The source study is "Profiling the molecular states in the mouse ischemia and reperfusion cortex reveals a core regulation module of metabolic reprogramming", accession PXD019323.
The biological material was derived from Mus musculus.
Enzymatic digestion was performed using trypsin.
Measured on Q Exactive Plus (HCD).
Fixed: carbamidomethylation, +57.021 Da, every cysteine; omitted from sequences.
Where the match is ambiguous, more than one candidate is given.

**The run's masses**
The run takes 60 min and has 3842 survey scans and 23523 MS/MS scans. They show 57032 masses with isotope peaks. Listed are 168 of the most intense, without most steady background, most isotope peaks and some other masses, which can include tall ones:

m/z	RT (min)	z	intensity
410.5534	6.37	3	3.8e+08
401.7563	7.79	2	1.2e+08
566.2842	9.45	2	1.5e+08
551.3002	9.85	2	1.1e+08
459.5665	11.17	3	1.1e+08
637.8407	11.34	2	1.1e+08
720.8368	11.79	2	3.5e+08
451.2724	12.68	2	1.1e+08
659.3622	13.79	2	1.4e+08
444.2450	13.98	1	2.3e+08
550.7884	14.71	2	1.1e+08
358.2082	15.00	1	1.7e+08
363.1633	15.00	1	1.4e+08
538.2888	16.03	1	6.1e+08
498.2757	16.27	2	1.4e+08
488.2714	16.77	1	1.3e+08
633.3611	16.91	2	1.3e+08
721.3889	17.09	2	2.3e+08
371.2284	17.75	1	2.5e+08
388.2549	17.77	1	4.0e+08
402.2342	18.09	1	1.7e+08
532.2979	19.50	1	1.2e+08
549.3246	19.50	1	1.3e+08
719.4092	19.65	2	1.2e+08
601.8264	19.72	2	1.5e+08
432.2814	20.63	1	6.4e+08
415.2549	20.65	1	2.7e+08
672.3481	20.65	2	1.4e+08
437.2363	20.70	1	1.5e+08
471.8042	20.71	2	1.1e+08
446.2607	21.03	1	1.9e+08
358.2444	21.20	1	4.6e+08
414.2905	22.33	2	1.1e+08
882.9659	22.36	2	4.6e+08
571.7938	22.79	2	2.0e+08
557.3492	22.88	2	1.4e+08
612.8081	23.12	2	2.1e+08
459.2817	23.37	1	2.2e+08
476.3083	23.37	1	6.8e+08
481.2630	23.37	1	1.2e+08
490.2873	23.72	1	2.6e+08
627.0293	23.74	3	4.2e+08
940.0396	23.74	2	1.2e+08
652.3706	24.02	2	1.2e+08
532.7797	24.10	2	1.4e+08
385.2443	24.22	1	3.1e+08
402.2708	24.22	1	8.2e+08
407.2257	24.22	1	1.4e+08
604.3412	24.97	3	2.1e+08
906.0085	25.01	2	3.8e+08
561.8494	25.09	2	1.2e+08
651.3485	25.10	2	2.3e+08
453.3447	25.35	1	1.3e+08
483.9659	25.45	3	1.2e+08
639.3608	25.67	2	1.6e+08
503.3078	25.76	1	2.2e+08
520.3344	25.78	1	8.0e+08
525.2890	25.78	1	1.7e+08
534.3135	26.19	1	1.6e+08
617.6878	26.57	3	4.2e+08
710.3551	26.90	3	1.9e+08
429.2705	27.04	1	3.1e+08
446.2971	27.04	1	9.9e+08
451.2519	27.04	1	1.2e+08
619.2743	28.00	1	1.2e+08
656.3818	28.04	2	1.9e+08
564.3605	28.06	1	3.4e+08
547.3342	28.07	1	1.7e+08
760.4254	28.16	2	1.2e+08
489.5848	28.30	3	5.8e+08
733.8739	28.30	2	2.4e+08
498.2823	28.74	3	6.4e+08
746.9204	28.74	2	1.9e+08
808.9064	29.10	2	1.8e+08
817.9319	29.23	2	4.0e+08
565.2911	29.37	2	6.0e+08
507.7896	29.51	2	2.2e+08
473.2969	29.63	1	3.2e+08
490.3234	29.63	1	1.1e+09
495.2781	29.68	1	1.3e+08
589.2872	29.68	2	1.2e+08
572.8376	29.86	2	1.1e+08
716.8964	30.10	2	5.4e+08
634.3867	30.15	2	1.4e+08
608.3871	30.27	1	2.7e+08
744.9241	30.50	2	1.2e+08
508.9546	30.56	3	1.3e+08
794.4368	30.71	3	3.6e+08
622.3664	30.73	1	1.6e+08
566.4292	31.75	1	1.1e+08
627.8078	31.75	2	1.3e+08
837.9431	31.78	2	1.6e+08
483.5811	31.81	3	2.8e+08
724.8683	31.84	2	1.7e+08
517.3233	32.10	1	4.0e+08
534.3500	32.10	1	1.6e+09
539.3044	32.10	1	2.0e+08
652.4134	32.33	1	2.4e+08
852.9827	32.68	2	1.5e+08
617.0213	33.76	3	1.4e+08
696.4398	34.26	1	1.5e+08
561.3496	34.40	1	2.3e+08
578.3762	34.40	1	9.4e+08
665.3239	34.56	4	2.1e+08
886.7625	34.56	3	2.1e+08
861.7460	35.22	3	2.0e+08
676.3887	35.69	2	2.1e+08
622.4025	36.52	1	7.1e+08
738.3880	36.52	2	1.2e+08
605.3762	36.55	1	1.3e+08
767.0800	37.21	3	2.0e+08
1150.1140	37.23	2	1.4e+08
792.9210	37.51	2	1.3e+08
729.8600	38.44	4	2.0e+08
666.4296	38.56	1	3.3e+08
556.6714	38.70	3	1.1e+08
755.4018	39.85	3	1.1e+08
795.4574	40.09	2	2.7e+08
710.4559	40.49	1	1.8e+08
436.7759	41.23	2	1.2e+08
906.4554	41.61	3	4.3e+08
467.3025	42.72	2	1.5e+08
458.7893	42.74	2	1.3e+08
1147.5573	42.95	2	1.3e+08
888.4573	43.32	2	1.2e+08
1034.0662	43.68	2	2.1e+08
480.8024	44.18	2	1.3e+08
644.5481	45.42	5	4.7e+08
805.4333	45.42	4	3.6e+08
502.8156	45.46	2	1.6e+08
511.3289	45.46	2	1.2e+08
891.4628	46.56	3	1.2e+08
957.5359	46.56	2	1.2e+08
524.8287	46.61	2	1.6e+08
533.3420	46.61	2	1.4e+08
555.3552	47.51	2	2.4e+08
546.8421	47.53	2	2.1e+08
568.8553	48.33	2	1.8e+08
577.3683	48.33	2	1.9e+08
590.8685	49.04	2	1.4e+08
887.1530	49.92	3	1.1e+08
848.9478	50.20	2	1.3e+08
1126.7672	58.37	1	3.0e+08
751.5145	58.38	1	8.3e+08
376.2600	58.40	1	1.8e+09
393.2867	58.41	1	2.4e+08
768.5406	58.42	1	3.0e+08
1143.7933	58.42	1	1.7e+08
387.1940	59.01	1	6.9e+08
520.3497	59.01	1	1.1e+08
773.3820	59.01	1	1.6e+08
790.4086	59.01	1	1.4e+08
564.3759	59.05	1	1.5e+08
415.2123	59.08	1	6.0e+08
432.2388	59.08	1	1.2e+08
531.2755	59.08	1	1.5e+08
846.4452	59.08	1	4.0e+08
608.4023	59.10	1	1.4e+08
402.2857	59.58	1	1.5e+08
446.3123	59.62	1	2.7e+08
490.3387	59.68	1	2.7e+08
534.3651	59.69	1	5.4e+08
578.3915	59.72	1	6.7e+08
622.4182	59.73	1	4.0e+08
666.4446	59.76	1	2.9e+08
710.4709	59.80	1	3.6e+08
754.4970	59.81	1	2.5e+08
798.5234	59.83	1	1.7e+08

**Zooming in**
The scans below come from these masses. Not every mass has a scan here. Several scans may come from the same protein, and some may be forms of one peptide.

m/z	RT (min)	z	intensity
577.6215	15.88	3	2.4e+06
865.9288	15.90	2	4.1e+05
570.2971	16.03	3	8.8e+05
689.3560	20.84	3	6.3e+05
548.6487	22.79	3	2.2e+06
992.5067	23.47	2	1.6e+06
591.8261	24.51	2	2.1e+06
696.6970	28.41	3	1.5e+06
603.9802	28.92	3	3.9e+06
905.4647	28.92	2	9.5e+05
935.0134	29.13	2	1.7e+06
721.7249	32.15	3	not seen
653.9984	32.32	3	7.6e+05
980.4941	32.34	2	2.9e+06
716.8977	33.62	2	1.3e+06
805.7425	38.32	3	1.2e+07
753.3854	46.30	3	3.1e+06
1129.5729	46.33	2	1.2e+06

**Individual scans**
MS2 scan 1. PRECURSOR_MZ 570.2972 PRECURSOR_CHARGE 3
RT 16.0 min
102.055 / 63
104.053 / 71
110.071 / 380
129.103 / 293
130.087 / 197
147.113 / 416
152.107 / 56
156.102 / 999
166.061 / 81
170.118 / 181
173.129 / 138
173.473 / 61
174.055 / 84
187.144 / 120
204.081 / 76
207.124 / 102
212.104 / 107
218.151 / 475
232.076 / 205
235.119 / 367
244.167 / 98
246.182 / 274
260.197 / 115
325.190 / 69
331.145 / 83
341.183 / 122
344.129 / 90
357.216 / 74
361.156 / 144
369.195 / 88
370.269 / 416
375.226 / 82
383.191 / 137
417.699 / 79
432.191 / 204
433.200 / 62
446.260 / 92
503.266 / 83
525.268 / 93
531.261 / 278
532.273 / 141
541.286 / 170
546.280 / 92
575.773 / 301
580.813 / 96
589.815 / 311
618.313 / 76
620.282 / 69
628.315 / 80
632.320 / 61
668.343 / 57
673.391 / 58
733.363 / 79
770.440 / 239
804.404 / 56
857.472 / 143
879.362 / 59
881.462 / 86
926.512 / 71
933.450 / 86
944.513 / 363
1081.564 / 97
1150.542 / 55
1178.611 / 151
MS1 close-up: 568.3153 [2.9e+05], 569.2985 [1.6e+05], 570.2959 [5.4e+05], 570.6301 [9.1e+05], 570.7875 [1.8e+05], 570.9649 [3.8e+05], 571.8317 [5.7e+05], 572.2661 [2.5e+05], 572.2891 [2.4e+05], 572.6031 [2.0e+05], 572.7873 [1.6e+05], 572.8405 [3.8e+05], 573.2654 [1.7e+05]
Peptide candidates:
  K(+72.02)CAVPHSSPNLAEVK, 90%
Annotated peaks: y1 147.113 | H immonium 110.071 | internal PH 235.119 | y9 944.513 | y11²⁺ 589.815 | b10²⁺ 575.773 | y1-H2O 129.103 | b4 531.261 | y2 246.182 | y7 770.440 | internal CA 232.076 | b3 432.191 | y1-NH3 130.087 | y10²⁺ 541.286 | y11 1178.611 | b2 361.156 | y8 857.472 | y10-H2O²⁺ 532.273 | a1 173.129 | b6²⁺ 383.191 | internal PN 212.104 | internal PH-CO 207.124 | y10 1081.564 | y11-H2O²⁺ 580.813 | internal PNLAE 525.268 | y4 446.260 | b2-NH3 344.129 | a4 503.266 | internal CAV 331.145 | y3 375.226 | b5 628.315 | b7-H2O²⁺ 417.699 | internal CA-CO 204.081 | y3-H2O 357.216 | y9-H2O 926.512 | internal PHSSPN 620.282 | internal PNL 325.190 | E immonium 102.055 | b11²⁺ 632.320 | y6 673.391 | b10 1150.542

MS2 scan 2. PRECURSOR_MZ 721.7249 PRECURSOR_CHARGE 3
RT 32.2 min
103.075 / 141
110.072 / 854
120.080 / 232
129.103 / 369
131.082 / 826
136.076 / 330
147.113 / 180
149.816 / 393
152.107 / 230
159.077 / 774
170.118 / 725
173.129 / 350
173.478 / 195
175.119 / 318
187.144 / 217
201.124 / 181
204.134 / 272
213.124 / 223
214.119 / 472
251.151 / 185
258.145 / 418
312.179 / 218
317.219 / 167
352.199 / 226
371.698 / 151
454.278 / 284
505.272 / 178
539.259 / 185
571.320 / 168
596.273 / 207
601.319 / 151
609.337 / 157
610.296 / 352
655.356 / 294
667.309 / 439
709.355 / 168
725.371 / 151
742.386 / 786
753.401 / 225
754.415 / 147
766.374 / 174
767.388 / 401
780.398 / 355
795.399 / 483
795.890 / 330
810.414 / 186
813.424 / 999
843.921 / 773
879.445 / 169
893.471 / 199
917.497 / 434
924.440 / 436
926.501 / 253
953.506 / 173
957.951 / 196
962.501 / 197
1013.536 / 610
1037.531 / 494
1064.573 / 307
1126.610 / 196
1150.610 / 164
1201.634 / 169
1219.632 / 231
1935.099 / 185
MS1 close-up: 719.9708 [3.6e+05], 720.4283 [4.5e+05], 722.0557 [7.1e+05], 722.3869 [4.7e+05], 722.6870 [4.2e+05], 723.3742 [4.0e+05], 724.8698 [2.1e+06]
Peptide candidates:
  SAVADK(+86.04)HELLSLASSNHLGK, 90%
Annotated peaks: y8 813.424 | H immonium 110.072 | a2 131.082 | y7 742.386 | b2 159.077 | y10 1013.536 | b9 1037.531 | b7 795.399 | b8 924.440 | b3 258.145 | y1-H2O 129.103 | internal LS-CO 173.129 | y6 655.356 | y4 454.278 | y2 204.134 | y9 926.501 | b11-H2O 1219.632 | internal K(+86.04)H 352.199 | y14²⁺ 753.401 | y11 1126.610 | internal HL 251.151 | internal LS 201.124 | y1 147.113 | y17²⁺ 953.506 | y3 317.219 | b10 1150.610 | y7²⁺ 371.698

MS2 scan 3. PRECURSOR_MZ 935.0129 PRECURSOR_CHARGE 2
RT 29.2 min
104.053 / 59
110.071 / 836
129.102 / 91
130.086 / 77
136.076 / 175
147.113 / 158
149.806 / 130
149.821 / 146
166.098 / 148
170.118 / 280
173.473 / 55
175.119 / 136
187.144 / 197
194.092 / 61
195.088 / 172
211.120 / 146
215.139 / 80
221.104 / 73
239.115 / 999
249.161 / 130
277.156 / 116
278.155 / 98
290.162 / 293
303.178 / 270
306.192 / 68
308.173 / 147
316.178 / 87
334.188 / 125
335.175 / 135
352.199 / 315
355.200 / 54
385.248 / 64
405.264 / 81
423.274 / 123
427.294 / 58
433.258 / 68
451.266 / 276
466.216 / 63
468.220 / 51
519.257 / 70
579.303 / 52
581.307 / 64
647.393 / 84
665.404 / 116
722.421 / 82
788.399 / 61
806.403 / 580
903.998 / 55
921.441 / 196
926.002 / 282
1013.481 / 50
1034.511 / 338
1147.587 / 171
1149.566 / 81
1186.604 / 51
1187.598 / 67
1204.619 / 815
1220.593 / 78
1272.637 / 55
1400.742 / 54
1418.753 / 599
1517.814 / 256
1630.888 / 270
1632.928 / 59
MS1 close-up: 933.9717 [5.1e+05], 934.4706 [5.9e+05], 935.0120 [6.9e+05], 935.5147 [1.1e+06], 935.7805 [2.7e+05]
Peptide candidates:
  HTLVK(+86.04)GIIDSTVSEQR, 90%
Annotated peaks: b2 239.115 | H immonium 110.071 | y11 1204.619 | y12 1418.753 | y7 806.403 | y9 1034.511 | b3 352.199 | precursor-H2O²⁺ 926.002 | b4 451.266 | y14 1630.888 | y2 303.178 | y13 1517.814 | internal TL-CO 187.144 | y10 1147.587 | a2 211.120 | y1 175.119 | b3-H2O 334.188 | a4 423.274 | b5 665.404 | b5-H2O 647.393 | b6 722.421 | internal TL 215.139 | b2-H2O 221.104 | y4 519.257 | b4-H2O 433.258 | y11-NH3 1187.598 | internal K(+86.04)GI 385.248 | y7-H2O 788.399 | internal LVK(+86.04) 427.294 | y12-H2O 1400.742 | y11-H2O 1186.604

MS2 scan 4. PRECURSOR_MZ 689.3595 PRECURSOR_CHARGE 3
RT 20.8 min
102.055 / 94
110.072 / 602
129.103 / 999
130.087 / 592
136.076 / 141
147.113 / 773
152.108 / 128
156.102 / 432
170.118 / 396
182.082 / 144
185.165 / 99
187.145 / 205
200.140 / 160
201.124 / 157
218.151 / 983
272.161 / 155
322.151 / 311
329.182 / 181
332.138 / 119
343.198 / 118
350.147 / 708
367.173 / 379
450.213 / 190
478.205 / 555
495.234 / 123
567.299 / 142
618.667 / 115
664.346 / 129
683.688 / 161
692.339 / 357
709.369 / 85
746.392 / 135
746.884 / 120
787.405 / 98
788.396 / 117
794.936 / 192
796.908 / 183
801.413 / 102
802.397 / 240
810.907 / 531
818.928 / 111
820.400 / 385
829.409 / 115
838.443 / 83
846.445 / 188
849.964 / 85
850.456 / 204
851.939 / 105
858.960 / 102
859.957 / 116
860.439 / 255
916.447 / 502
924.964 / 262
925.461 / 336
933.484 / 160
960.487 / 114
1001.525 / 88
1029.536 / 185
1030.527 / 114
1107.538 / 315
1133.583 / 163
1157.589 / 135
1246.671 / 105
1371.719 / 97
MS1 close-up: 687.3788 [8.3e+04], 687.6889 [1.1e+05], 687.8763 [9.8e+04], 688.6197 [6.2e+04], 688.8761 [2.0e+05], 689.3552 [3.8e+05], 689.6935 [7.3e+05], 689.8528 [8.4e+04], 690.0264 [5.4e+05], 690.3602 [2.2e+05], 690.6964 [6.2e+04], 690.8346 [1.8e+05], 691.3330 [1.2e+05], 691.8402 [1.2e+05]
Peptide candidates: none found

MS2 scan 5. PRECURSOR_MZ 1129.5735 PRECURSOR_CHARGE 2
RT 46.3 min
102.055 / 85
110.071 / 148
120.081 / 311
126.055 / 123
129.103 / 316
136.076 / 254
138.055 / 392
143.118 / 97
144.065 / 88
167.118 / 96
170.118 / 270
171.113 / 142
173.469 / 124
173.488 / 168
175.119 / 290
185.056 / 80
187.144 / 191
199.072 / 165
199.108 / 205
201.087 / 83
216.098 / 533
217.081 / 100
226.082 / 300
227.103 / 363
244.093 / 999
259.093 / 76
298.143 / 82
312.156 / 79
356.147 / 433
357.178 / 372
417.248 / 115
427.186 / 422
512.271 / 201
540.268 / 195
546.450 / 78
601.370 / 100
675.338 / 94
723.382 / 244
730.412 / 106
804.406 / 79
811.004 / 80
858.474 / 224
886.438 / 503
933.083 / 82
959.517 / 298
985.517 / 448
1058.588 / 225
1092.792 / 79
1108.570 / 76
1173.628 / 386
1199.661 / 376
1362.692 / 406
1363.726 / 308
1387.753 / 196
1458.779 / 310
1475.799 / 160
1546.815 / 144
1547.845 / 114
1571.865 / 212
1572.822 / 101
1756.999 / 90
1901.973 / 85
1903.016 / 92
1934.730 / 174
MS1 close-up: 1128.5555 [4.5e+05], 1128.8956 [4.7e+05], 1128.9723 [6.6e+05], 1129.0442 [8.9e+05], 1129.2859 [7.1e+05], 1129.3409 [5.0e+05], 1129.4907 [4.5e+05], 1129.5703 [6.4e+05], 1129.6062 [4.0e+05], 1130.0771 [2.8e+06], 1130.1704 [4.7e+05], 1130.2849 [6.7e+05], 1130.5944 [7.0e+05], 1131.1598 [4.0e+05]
Peptide candidates:
  NEIPEEALYK(+86.04)VYTFNSVR, 90%
Annotated peaks: b2 244.093 | a2 216.098 | y7 886.438 | y8 985.517 | internal PEE 356.147 | internal PEEA 427.186 | y10 1362.692 | y9 1199.661 | b3 357.178 | internal PE 227.103 | F immonium 120.081 | y11-NH3 1458.779 | b2-H2O 226.082 | y1 175.119 | Y immonium 136.076 | y6 723.382 | internal PE-CO 199.108 | internal PEEAL 540.268 | y11 1475.799 | y12 1546.815 | E immonium 102.055 | y15 1901.973 | internal EA 201.087 | internal EE 259.093

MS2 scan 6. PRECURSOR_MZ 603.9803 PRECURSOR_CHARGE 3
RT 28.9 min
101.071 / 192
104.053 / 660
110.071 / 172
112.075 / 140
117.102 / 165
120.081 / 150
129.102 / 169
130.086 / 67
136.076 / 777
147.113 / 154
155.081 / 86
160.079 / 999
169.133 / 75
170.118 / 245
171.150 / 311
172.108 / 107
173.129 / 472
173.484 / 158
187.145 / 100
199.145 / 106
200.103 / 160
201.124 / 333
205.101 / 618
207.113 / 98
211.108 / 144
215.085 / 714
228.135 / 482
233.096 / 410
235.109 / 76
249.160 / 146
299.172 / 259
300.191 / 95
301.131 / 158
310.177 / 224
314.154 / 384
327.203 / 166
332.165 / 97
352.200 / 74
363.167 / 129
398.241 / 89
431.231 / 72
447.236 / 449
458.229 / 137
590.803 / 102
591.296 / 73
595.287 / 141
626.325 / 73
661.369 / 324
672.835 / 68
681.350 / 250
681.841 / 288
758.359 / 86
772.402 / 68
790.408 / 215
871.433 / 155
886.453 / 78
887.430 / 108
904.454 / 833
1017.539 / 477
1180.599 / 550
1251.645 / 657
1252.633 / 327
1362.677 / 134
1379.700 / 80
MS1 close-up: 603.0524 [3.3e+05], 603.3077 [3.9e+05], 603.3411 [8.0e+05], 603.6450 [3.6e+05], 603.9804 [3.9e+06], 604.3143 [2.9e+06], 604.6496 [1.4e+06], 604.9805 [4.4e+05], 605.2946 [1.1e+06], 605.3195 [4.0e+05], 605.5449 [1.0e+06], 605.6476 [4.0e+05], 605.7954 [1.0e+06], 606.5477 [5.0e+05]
Peptide candidates:
  MTVVQAYINEK(+86.04)HYK, 90%
Annotated peaks: y6 904.454 | Y immonium 136.076 | b2-H2O 215.085 | M immonium 104.053 | y9 1251.645 | a2 205.101 | y8 1180.599 | internal VQ 228.135 | y7 1017.539 | internal TV-CO 173.129 | y3 447.236 | b2 233.096 | b3-H2O 314.154 | internal TV 201.124 | y4 661.369 | internal VV-CO 171.150 | y10-NH3²⁺ 681.841 | internal VQA 299.172 | y10-H2O²⁺ 681.350 | y2 310.177 | y5 790.408 | Q immonium 101.071 | H immonium 110.071 | y1-H2O 129.102 | internal VVQ 327.203 | internal QA 200.103 | internal HY 301.131 | y1 147.113 | internal NEK(+86.04)H 595.287 | internal NEK(+86.04) 458.229 | y10-NH3 1362.677 | internal QAY 363.167 | y6-NH3 887.430 | internal QA-CO 172.108 | internal VV 199.145 | y8²⁺ 590.803 | internal AY-CO 207.113 | b3 332.165 | internal TVV 300.191 | internal VVQA 398.241 | y10 1379.700 | y6-H2O 886.453 | internal AY 235.109 | internal K(+86.04)H 352.200 | y9²⁺ 626.325 | b4 431.231 | y5-H2O 772.402 | y1-NH3 130.086

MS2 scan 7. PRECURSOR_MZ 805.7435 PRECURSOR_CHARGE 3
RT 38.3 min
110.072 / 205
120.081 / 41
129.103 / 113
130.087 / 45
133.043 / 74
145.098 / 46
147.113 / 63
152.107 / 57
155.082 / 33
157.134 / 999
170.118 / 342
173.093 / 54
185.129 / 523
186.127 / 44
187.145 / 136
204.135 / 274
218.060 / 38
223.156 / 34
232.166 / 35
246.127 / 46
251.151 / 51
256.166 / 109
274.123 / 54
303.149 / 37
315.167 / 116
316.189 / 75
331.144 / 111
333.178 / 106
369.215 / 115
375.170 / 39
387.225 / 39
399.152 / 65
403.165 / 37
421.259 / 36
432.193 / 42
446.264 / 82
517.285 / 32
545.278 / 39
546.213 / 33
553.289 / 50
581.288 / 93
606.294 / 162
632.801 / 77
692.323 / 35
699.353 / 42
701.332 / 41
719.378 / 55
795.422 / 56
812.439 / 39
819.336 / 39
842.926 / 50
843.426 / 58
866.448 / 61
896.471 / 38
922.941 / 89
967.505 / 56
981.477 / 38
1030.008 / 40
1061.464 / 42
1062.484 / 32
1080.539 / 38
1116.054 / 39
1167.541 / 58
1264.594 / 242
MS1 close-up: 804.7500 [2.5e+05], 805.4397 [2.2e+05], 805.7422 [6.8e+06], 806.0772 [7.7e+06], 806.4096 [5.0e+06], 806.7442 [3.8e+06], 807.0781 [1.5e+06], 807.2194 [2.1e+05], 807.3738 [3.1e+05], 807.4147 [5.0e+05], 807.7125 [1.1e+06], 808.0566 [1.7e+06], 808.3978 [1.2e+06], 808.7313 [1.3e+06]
Peptide candidates:
  AIATK(+86.04)CGILHPGEDFLCLEGK, 90%
Annotated peaks: a2 157.134 | b2 185.129 | y2 204.135 | y11 1264.594 | H immonium 110.072 | y5 606.294 | y3-H2O 315.167 | internal ATK(+86.04)-H2O 369.215 | y1-H2O 129.103 | internal CGI 331.144 | b3 256.166 | y3 333.178 | y16²⁺ 922.941 | y4 446.264 | y11²⁺ 632.801 | internal TK(+86.04) 316.189 | C(cam) immonium 133.043 | internal PGED 399.152 | y1 147.113 | y7 866.448 | y10 1167.541 | y15²⁺ M+1 843.426 | y6 719.378 | internal AT 173.093 | internal LC 274.123 | internal LH 251.151 | y15²⁺ 842.926 | internal AT-CO 145.098 | internal LC-CO 246.127 | y1-NH3 130.087 | internal K(+86.04)CG 432.193 | F immonium 120.081 | y12²⁺ 701.332 | y17²⁺ 1030.008 | y19²⁺ 1116.054 | internal ATK(+86.04) 387.225 | internal K(+86.04)C 375.170 | internal K(+86.04)CGI 545.278 | y8 981.477 | internal CG 218.060 | y18²⁺ 1080.539 | b16-H2O²⁺ 896.471 | internal CLE 403.165 | internal GILH 421.259 | y12-H2O²⁺ 692.323 | internal LH-CO 223.156 | internal PG 155.082

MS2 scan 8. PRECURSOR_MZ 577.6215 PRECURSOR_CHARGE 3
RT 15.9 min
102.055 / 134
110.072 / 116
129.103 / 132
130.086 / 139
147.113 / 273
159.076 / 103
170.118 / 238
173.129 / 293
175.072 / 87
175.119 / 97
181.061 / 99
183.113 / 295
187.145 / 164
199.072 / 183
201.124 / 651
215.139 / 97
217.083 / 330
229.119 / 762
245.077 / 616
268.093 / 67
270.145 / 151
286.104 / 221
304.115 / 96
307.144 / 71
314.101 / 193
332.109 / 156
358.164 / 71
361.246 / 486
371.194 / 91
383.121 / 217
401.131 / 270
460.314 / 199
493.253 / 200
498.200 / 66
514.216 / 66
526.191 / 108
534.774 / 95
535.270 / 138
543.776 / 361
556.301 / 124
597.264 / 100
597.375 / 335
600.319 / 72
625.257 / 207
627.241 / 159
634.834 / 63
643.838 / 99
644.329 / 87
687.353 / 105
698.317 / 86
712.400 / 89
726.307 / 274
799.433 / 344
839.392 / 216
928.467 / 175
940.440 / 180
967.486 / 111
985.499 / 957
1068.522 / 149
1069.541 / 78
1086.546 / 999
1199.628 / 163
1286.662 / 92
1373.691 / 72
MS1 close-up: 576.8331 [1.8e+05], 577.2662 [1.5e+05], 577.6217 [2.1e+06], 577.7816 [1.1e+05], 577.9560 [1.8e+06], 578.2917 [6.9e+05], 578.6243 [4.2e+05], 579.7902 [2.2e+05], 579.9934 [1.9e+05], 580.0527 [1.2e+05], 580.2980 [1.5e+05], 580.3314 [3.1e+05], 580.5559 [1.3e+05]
Peptide candidates:
  IDESSLTGESDHVK(+86.04)K, 90%
Annotated peaks: y9 1086.546 | y8 985.499 | b2 229.119 | a2 201.124 | internal DE 245.077 | y2 361.246 | y9²⁺ 543.776 | y6 799.433 | y4 597.375 | internal ES 217.083 | y1 147.113 | internal ESS-H2O 286.104 | y8²⁺ 493.253 | y3 460.314 | internal DES-H2O 314.101 | internal ES-H2O 199.072 | y7 928.467 | internal LT-CO 187.145 | y10 1199.628 | internal DES 332.109 | y1-NH3 130.086 | E immonium 102.055 | y1-H2O 129.103 | H immonium 110.072 | y8-H2O 967.486 | y12²⁺ 687.353 | internal TG 159.076 | y11²⁺ 643.838 | internal LT 215.139 | internal ESS 304.115 | y9-H2O²⁺ 534.774 | y11 1286.662 | y5 712.400 | internal SS 175.072 | y10²⁺ 600.319 | y12 1373.691 | b3 358.164 | b5-H2O 514.216 | y11-H2O²⁺ 634.834

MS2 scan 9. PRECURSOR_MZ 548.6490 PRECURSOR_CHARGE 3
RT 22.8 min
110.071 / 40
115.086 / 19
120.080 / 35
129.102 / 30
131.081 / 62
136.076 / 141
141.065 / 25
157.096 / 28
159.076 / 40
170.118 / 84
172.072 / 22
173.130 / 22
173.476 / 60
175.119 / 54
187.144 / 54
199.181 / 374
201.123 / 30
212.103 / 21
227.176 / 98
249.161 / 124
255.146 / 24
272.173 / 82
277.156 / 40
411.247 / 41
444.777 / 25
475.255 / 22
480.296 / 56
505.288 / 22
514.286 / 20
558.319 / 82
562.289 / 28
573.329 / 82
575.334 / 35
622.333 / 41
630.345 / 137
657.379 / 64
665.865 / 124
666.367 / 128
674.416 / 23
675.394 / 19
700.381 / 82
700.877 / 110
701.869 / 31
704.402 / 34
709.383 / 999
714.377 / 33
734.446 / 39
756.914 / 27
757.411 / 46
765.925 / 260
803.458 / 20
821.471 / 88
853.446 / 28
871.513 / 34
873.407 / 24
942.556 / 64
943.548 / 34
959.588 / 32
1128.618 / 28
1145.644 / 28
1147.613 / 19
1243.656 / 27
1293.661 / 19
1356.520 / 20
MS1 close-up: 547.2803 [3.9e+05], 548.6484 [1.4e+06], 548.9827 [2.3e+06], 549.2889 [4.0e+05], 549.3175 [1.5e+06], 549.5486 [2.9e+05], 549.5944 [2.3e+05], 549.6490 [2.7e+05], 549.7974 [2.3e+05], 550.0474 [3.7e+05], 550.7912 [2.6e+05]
Peptide candidates:
  ILSANGEAK(+86.04)VFRPR, 90%
Annotated peaks: y12²⁺ 709.383 | a2 199.181 | y13²⁺ 765.925 | y10²⁺ 630.345 | y11²⁺ M+1 666.367 | y11²⁺ 665.865 | y12-NH3²⁺ 700.877 | b2 227.176 | y2 272.173 | y12-H2O²⁺ 700.381 | y4-NH3 558.319 | y9²⁺ 573.329 | y5-NH3 657.379 | y7-NH3 942.556 | internal SA-CO 131.081 | y7²⁺ 480.296 | y1 175.119 | y13-NH3²⁺ 757.411 | y3-NH3 411.247 | internal SA 159.076 | F immonium 120.080 | y4 575.334 | y6-NH3 871.513 | y7 959.588 | internal LS 201.123 | y9 1145.644 | y9-NH3 1128.618 | y13-H2O²⁺ 756.914 | internal SA-H2O 141.065 | y6²⁺ 444.777 | y2-NH3 255.146 | y5 674.416 | internal LS-CO 173.130 | internal NG 172.072 | internal EAK(+86.04)V 514.286

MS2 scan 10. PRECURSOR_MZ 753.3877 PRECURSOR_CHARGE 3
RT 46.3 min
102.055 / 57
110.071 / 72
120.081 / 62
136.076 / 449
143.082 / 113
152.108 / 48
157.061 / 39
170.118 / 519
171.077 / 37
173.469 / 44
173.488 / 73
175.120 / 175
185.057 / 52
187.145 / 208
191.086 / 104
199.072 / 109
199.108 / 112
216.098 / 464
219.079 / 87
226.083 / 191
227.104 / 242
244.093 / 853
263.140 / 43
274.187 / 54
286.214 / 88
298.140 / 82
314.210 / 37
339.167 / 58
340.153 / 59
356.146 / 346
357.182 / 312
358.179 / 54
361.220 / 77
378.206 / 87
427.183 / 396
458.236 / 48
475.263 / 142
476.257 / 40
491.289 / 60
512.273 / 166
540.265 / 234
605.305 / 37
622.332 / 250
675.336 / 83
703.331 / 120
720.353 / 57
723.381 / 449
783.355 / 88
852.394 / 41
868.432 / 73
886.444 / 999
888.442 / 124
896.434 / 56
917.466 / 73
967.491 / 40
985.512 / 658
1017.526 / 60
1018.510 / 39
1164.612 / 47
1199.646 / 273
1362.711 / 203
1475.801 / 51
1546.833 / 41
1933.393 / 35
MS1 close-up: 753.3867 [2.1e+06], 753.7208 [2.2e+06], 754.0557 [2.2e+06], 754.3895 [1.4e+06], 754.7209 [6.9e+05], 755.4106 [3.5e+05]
The same neutral mass as scan 5, at another charge and at about the same time. Shared peaks include that scan's y1, y6, y7, y8, y9, y10, y11 and y12.
Peptide candidates:
  NEIPEEALYK(+86.04)VYTFNSVR, 90%
Annotated peaks: y7 886.444 | b2 244.093 | y8 985.512 | a2 216.098 | Y immonium 136.076 | y6 723.381 | internal PEEA 427.183 | internal PEE 356.146 | b3 357.182 | y9 1199.646 | y5 622.332 | internal PE 227.104 | internal PEEAL 540.265 | y10 1362.711 | b2-H2O 226.083 | y1 175.120 | y4 475.263 | internal PEEALY 703.331 | internal PE-CO 199.108 | b7 783.355 | internal K(+86.04)V-CO 286.214 | internal YK(+86.04) 378.206 | y3 361.220 | y7-H2O 868.432 | F immonium 120.081 | internal LYK(+86.04) 491.289 | b3-NH3 340.153 | b3-H2O 339.167 | E immonium 102.055 | b8 896.434 | y2 274.187 | y11 1475.801 | y4-NH3 458.236 | internal VY 263.140 | y12 1546.833 | y5-NH3 605.305 | internal K(+86.04)V 314.210

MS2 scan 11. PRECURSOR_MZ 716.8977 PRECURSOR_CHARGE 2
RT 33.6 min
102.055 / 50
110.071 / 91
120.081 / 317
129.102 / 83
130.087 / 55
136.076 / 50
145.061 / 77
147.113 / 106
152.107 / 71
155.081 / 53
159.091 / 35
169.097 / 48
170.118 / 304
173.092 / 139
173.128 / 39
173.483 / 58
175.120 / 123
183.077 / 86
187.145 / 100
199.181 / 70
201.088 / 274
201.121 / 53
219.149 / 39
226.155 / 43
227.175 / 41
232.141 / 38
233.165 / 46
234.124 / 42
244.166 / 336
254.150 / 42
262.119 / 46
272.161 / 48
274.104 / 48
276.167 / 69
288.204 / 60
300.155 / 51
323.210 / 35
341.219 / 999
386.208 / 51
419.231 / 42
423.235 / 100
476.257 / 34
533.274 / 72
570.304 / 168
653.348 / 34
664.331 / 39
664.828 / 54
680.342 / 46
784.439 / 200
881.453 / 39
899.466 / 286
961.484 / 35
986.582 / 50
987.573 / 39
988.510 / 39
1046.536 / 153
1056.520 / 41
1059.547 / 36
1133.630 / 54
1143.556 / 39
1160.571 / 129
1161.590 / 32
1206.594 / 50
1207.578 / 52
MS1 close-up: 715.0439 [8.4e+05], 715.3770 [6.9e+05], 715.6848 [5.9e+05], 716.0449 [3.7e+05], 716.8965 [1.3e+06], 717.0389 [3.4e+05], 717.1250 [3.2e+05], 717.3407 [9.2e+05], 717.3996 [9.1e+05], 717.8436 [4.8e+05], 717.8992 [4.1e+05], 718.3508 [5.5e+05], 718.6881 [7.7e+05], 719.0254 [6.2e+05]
Peptide candidates:
  EAVFGK(+86.04)NFIPPK, 90%
Annotated peaks: y3 341.219 | y2 244.166 | F immonium 120.081 | b2 201.088 | a2 173.092 | y1 147.113 | b2-H2O 183.077 | y1-H2O 129.102 | internal FGK(+86.04)N 533.274 | y1-NH3 130.087 | y9 1133.630 | b3 300.155 | a1 102.055 | a3 272.161 | internal NF 262.119 | y2-H2O 226.155 | internal NF-CO 234.124 | internal FGK(+86.04) 419.231 | y3-H2O 323.210 | b8-H2O 961.484

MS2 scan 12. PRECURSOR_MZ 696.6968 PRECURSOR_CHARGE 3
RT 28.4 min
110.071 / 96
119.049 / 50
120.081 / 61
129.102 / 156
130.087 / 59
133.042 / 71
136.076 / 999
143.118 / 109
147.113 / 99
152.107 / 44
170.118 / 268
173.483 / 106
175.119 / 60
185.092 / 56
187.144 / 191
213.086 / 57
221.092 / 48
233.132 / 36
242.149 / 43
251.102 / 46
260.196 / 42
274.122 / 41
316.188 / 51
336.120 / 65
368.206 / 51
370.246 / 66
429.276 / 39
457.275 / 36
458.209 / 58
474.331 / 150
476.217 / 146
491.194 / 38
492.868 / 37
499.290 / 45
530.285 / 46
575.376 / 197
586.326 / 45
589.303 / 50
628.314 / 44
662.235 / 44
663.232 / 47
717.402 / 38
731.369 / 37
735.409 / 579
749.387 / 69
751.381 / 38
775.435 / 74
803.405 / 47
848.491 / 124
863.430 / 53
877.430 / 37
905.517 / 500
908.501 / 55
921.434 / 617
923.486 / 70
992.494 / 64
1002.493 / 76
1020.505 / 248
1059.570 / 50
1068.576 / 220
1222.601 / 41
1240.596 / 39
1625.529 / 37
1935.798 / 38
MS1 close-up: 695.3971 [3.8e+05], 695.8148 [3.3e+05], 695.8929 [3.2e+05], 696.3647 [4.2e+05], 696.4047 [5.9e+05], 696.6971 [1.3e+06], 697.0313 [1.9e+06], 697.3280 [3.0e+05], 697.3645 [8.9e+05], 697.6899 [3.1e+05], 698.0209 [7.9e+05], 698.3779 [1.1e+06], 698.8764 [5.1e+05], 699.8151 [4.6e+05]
Peptide candidates:
  KIQESYGDVYGICTK(+86.04)LK, 90%
Annotated peaks: Y immonium 136.076 | b8 921.434 | y5 735.409 | y7 905.517 | b9 1020.505 | y8 1068.576 | y4 575.376 | y1-H2O 129.102 | y3 474.331 | internal CTK(+86.04) 476.217 | y6 848.491 | y1 147.113 | b9-H2O 1002.493 | C(cam) immonium 133.042 | b6 749.387 | b3 370.246 | internal YGD 336.120 | y1-NH3 130.087 | internal CTK(+86.04)-H2O 458.209 | internal TK(+86.04) 316.188 | y5²⁺ 368.206 | internal ICTK(+86.04) 589.303 | internal YG 221.092 | internal SY 251.102 | b4 499.290 | b5 586.326 | internal IQ 242.149 | y2 260.196 | internal IC 274.122 | b11 1240.596 | y5-H2O 717.402 | b6-H2O 731.369

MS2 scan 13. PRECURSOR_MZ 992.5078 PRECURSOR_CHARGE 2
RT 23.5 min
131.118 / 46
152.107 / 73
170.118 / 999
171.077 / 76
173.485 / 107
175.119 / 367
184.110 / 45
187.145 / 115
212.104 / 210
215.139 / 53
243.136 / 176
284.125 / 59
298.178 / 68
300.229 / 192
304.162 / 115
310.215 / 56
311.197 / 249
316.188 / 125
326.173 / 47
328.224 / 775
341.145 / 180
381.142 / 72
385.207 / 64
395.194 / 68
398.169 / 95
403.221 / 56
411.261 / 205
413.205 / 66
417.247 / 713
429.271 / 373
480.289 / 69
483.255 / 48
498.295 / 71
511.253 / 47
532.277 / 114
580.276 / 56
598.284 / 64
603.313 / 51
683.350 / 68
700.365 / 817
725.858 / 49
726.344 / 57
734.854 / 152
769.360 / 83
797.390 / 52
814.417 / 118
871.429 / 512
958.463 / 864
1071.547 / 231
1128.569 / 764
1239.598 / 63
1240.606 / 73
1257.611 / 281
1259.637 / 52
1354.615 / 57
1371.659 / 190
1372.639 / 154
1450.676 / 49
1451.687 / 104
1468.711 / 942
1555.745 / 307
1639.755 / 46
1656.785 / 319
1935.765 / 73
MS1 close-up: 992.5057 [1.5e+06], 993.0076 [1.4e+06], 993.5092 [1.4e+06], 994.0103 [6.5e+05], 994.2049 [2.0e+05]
Peptide candidates:
  LK(+86.04)TSPNEGLSGNPADLER, 90%
Annotated peaks: y14 1468.711 | y9 958.463 | y6 700.365 | b2 328.224 | y11 1128.569 | y3 417.247 | y8 871.429 | b3 429.271 | y1 175.119 | y16 1656.785 | y15 1555.745 | y12 1257.611 | b2-NH3 311.197 | y10 1071.547 | internal PN 212.104 | b3-H2O 411.261 | a2 300.229 | y13 1371.659 | internal PNE 341.145 | internal LE 243.136 | y14²⁺ 734.854 | internal K(+86.04)T 316.188 | y2 304.162 | y4 532.277 | y14-NH3 1451.687 | internal PNEG 398.169 | y12-H2O M+1 1240.606 | b4-H2O 498.295 | internal K(+86.04)T-H2O 298.178 | internal K(+86.04)TS-H2O 385.207 | internal PNEGLS 598.284 | y12-H2O 1239.598 | internal PAD 284.125 | y14-NH3²⁺ 726.344 | y13-NH3 1354.615 | b2-H2O 310.215 | internal K(+86.04)TS 403.221 | internal LE-CO 215.139 | y5 603.313 | y14-H2O²⁺ 725.858 | internal PNEGL 511.253 | y16-NH3 1639.755 | internal PN-CO 184.110

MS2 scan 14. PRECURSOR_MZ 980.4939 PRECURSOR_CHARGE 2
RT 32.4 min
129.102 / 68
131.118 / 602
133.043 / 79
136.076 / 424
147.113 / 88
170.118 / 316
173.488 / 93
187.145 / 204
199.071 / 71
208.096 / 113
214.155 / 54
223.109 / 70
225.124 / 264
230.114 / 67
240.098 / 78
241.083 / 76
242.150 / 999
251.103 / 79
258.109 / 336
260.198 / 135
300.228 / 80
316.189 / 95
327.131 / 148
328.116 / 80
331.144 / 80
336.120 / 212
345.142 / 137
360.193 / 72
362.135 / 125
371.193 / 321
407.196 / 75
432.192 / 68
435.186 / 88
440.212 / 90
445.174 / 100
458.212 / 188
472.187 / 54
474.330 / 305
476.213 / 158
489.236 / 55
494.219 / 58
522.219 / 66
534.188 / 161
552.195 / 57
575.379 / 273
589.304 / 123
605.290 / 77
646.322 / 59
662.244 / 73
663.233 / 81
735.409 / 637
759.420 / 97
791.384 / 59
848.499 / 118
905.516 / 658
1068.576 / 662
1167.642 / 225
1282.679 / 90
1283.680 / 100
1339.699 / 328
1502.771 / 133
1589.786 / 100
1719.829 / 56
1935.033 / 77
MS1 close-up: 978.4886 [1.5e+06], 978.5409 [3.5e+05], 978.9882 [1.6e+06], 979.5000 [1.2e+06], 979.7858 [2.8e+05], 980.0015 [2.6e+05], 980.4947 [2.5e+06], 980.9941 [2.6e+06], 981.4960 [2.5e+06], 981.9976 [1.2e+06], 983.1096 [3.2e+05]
Compared with scan 12, this peptide measures about 128.10 Da lighter. Recurring here: that scan's y1, y2, y3, y4, y5, y6, y7 and y8. Shifted by that mass: that scan's b3 to 242.150 (b2 here), b4 to 371.193 (b3 here).
Peptide candidates:
  IQESYGDVYGICTK(+86.04)LK, 90%
Annotated peaks: b2 242.150 | y8 1068.576 | y7 905.516 | y5 735.409 | Y immonium 136.076 | internal QE 258.109 | y11 1339.699 | b3 371.193 | y3 474.330 | y4 575.379 | b2-NH3 225.124 | y9 1167.642 | internal YGD 336.120 | internal QES-H2O 327.131 | internal QES 345.142 | y2 260.198 | y12 1502.771 | internal ICTK(+86.04) 589.304 | y6 848.499 | y13 1589.786 | y10 M+1 1283.680 | internal TK(+86.04) 316.189 | y10 1282.679 | b4-H2O 440.212 | internal YGDV 435.186 | y1 147.113 | internal GIC 331.144 | C(cam) immonium 133.043 | internal SY 251.103 | internal QE-H2O 240.098 | internal SY-CO 223.109 | y1-H2O 129.102 | internal GICT 432.192 | internal QE-CO 230.114 | a2 214.155

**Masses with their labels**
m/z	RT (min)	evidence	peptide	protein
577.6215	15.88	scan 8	IDESSLTGESDHVK(+86.04)K	Atp2b1 (or a close relative)
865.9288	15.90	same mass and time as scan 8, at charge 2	IDESSLTGESDHVK(+86.04)K	Atp2b1 (or a close relative)
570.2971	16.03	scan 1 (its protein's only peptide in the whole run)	K(+72.02)CAVPHSSPNLAEVK	Hdac6 (rests on one peptide)
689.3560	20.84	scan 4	not assigned	-
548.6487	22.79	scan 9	ILSANGEAK(+86.04)VFRPR	Atp2b1
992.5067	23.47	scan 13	LK(+86.04)TSPNEGLSGNPADLER	Atp2b1
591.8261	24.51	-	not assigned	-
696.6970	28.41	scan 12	KIQESYGDVYGICTK(+86.04)LK	Atp2b1
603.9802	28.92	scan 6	MTVVQAYINEK(+86.04)HYK	Atp2b1
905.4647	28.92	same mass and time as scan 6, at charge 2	MTVVQAYINEK(+86.04)HYK	Atp2b1
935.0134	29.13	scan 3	HTLVK(+86.04)GIIDSTVSEQR	Atp2b1
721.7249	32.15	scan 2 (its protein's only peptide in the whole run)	SAVADK(+86.04)HELLSLASSNHLGK	Eif3h (rests on one peptide)
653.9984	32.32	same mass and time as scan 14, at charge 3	IQESYGDVYGICTK(+86.04)LK	Atp2b1
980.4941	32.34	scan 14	IQESYGDVYGICTK(+86.04)LK	Atp2b1
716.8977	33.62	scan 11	EAVFGK(+86.04)NFIPPK	Atp2b1
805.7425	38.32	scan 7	AIATK(+86.04)CGILHPGEDFLCLEGK	Atp2b1
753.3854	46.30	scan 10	NEIPEEALYK(+86.04)VYTFNSVR	Atp2b1
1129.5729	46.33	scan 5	NEIPEEALYK(+86.04)VYTFNSVR	Atp2b1

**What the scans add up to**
- Scans 3, 5, 6, 7, 8, 9, 10, 11, 12, 13 and 14: 10 peptides of Plasma membrane calcium-transporting ATPase 1 (Atp2b1, G5E829). These scans cover residues 48-80, 82-93, 238-252, 485-498, 565-582, 614-627, 717-737 and 774-789 of its 1220 residues. 1 of the peptides could also come from a close relative.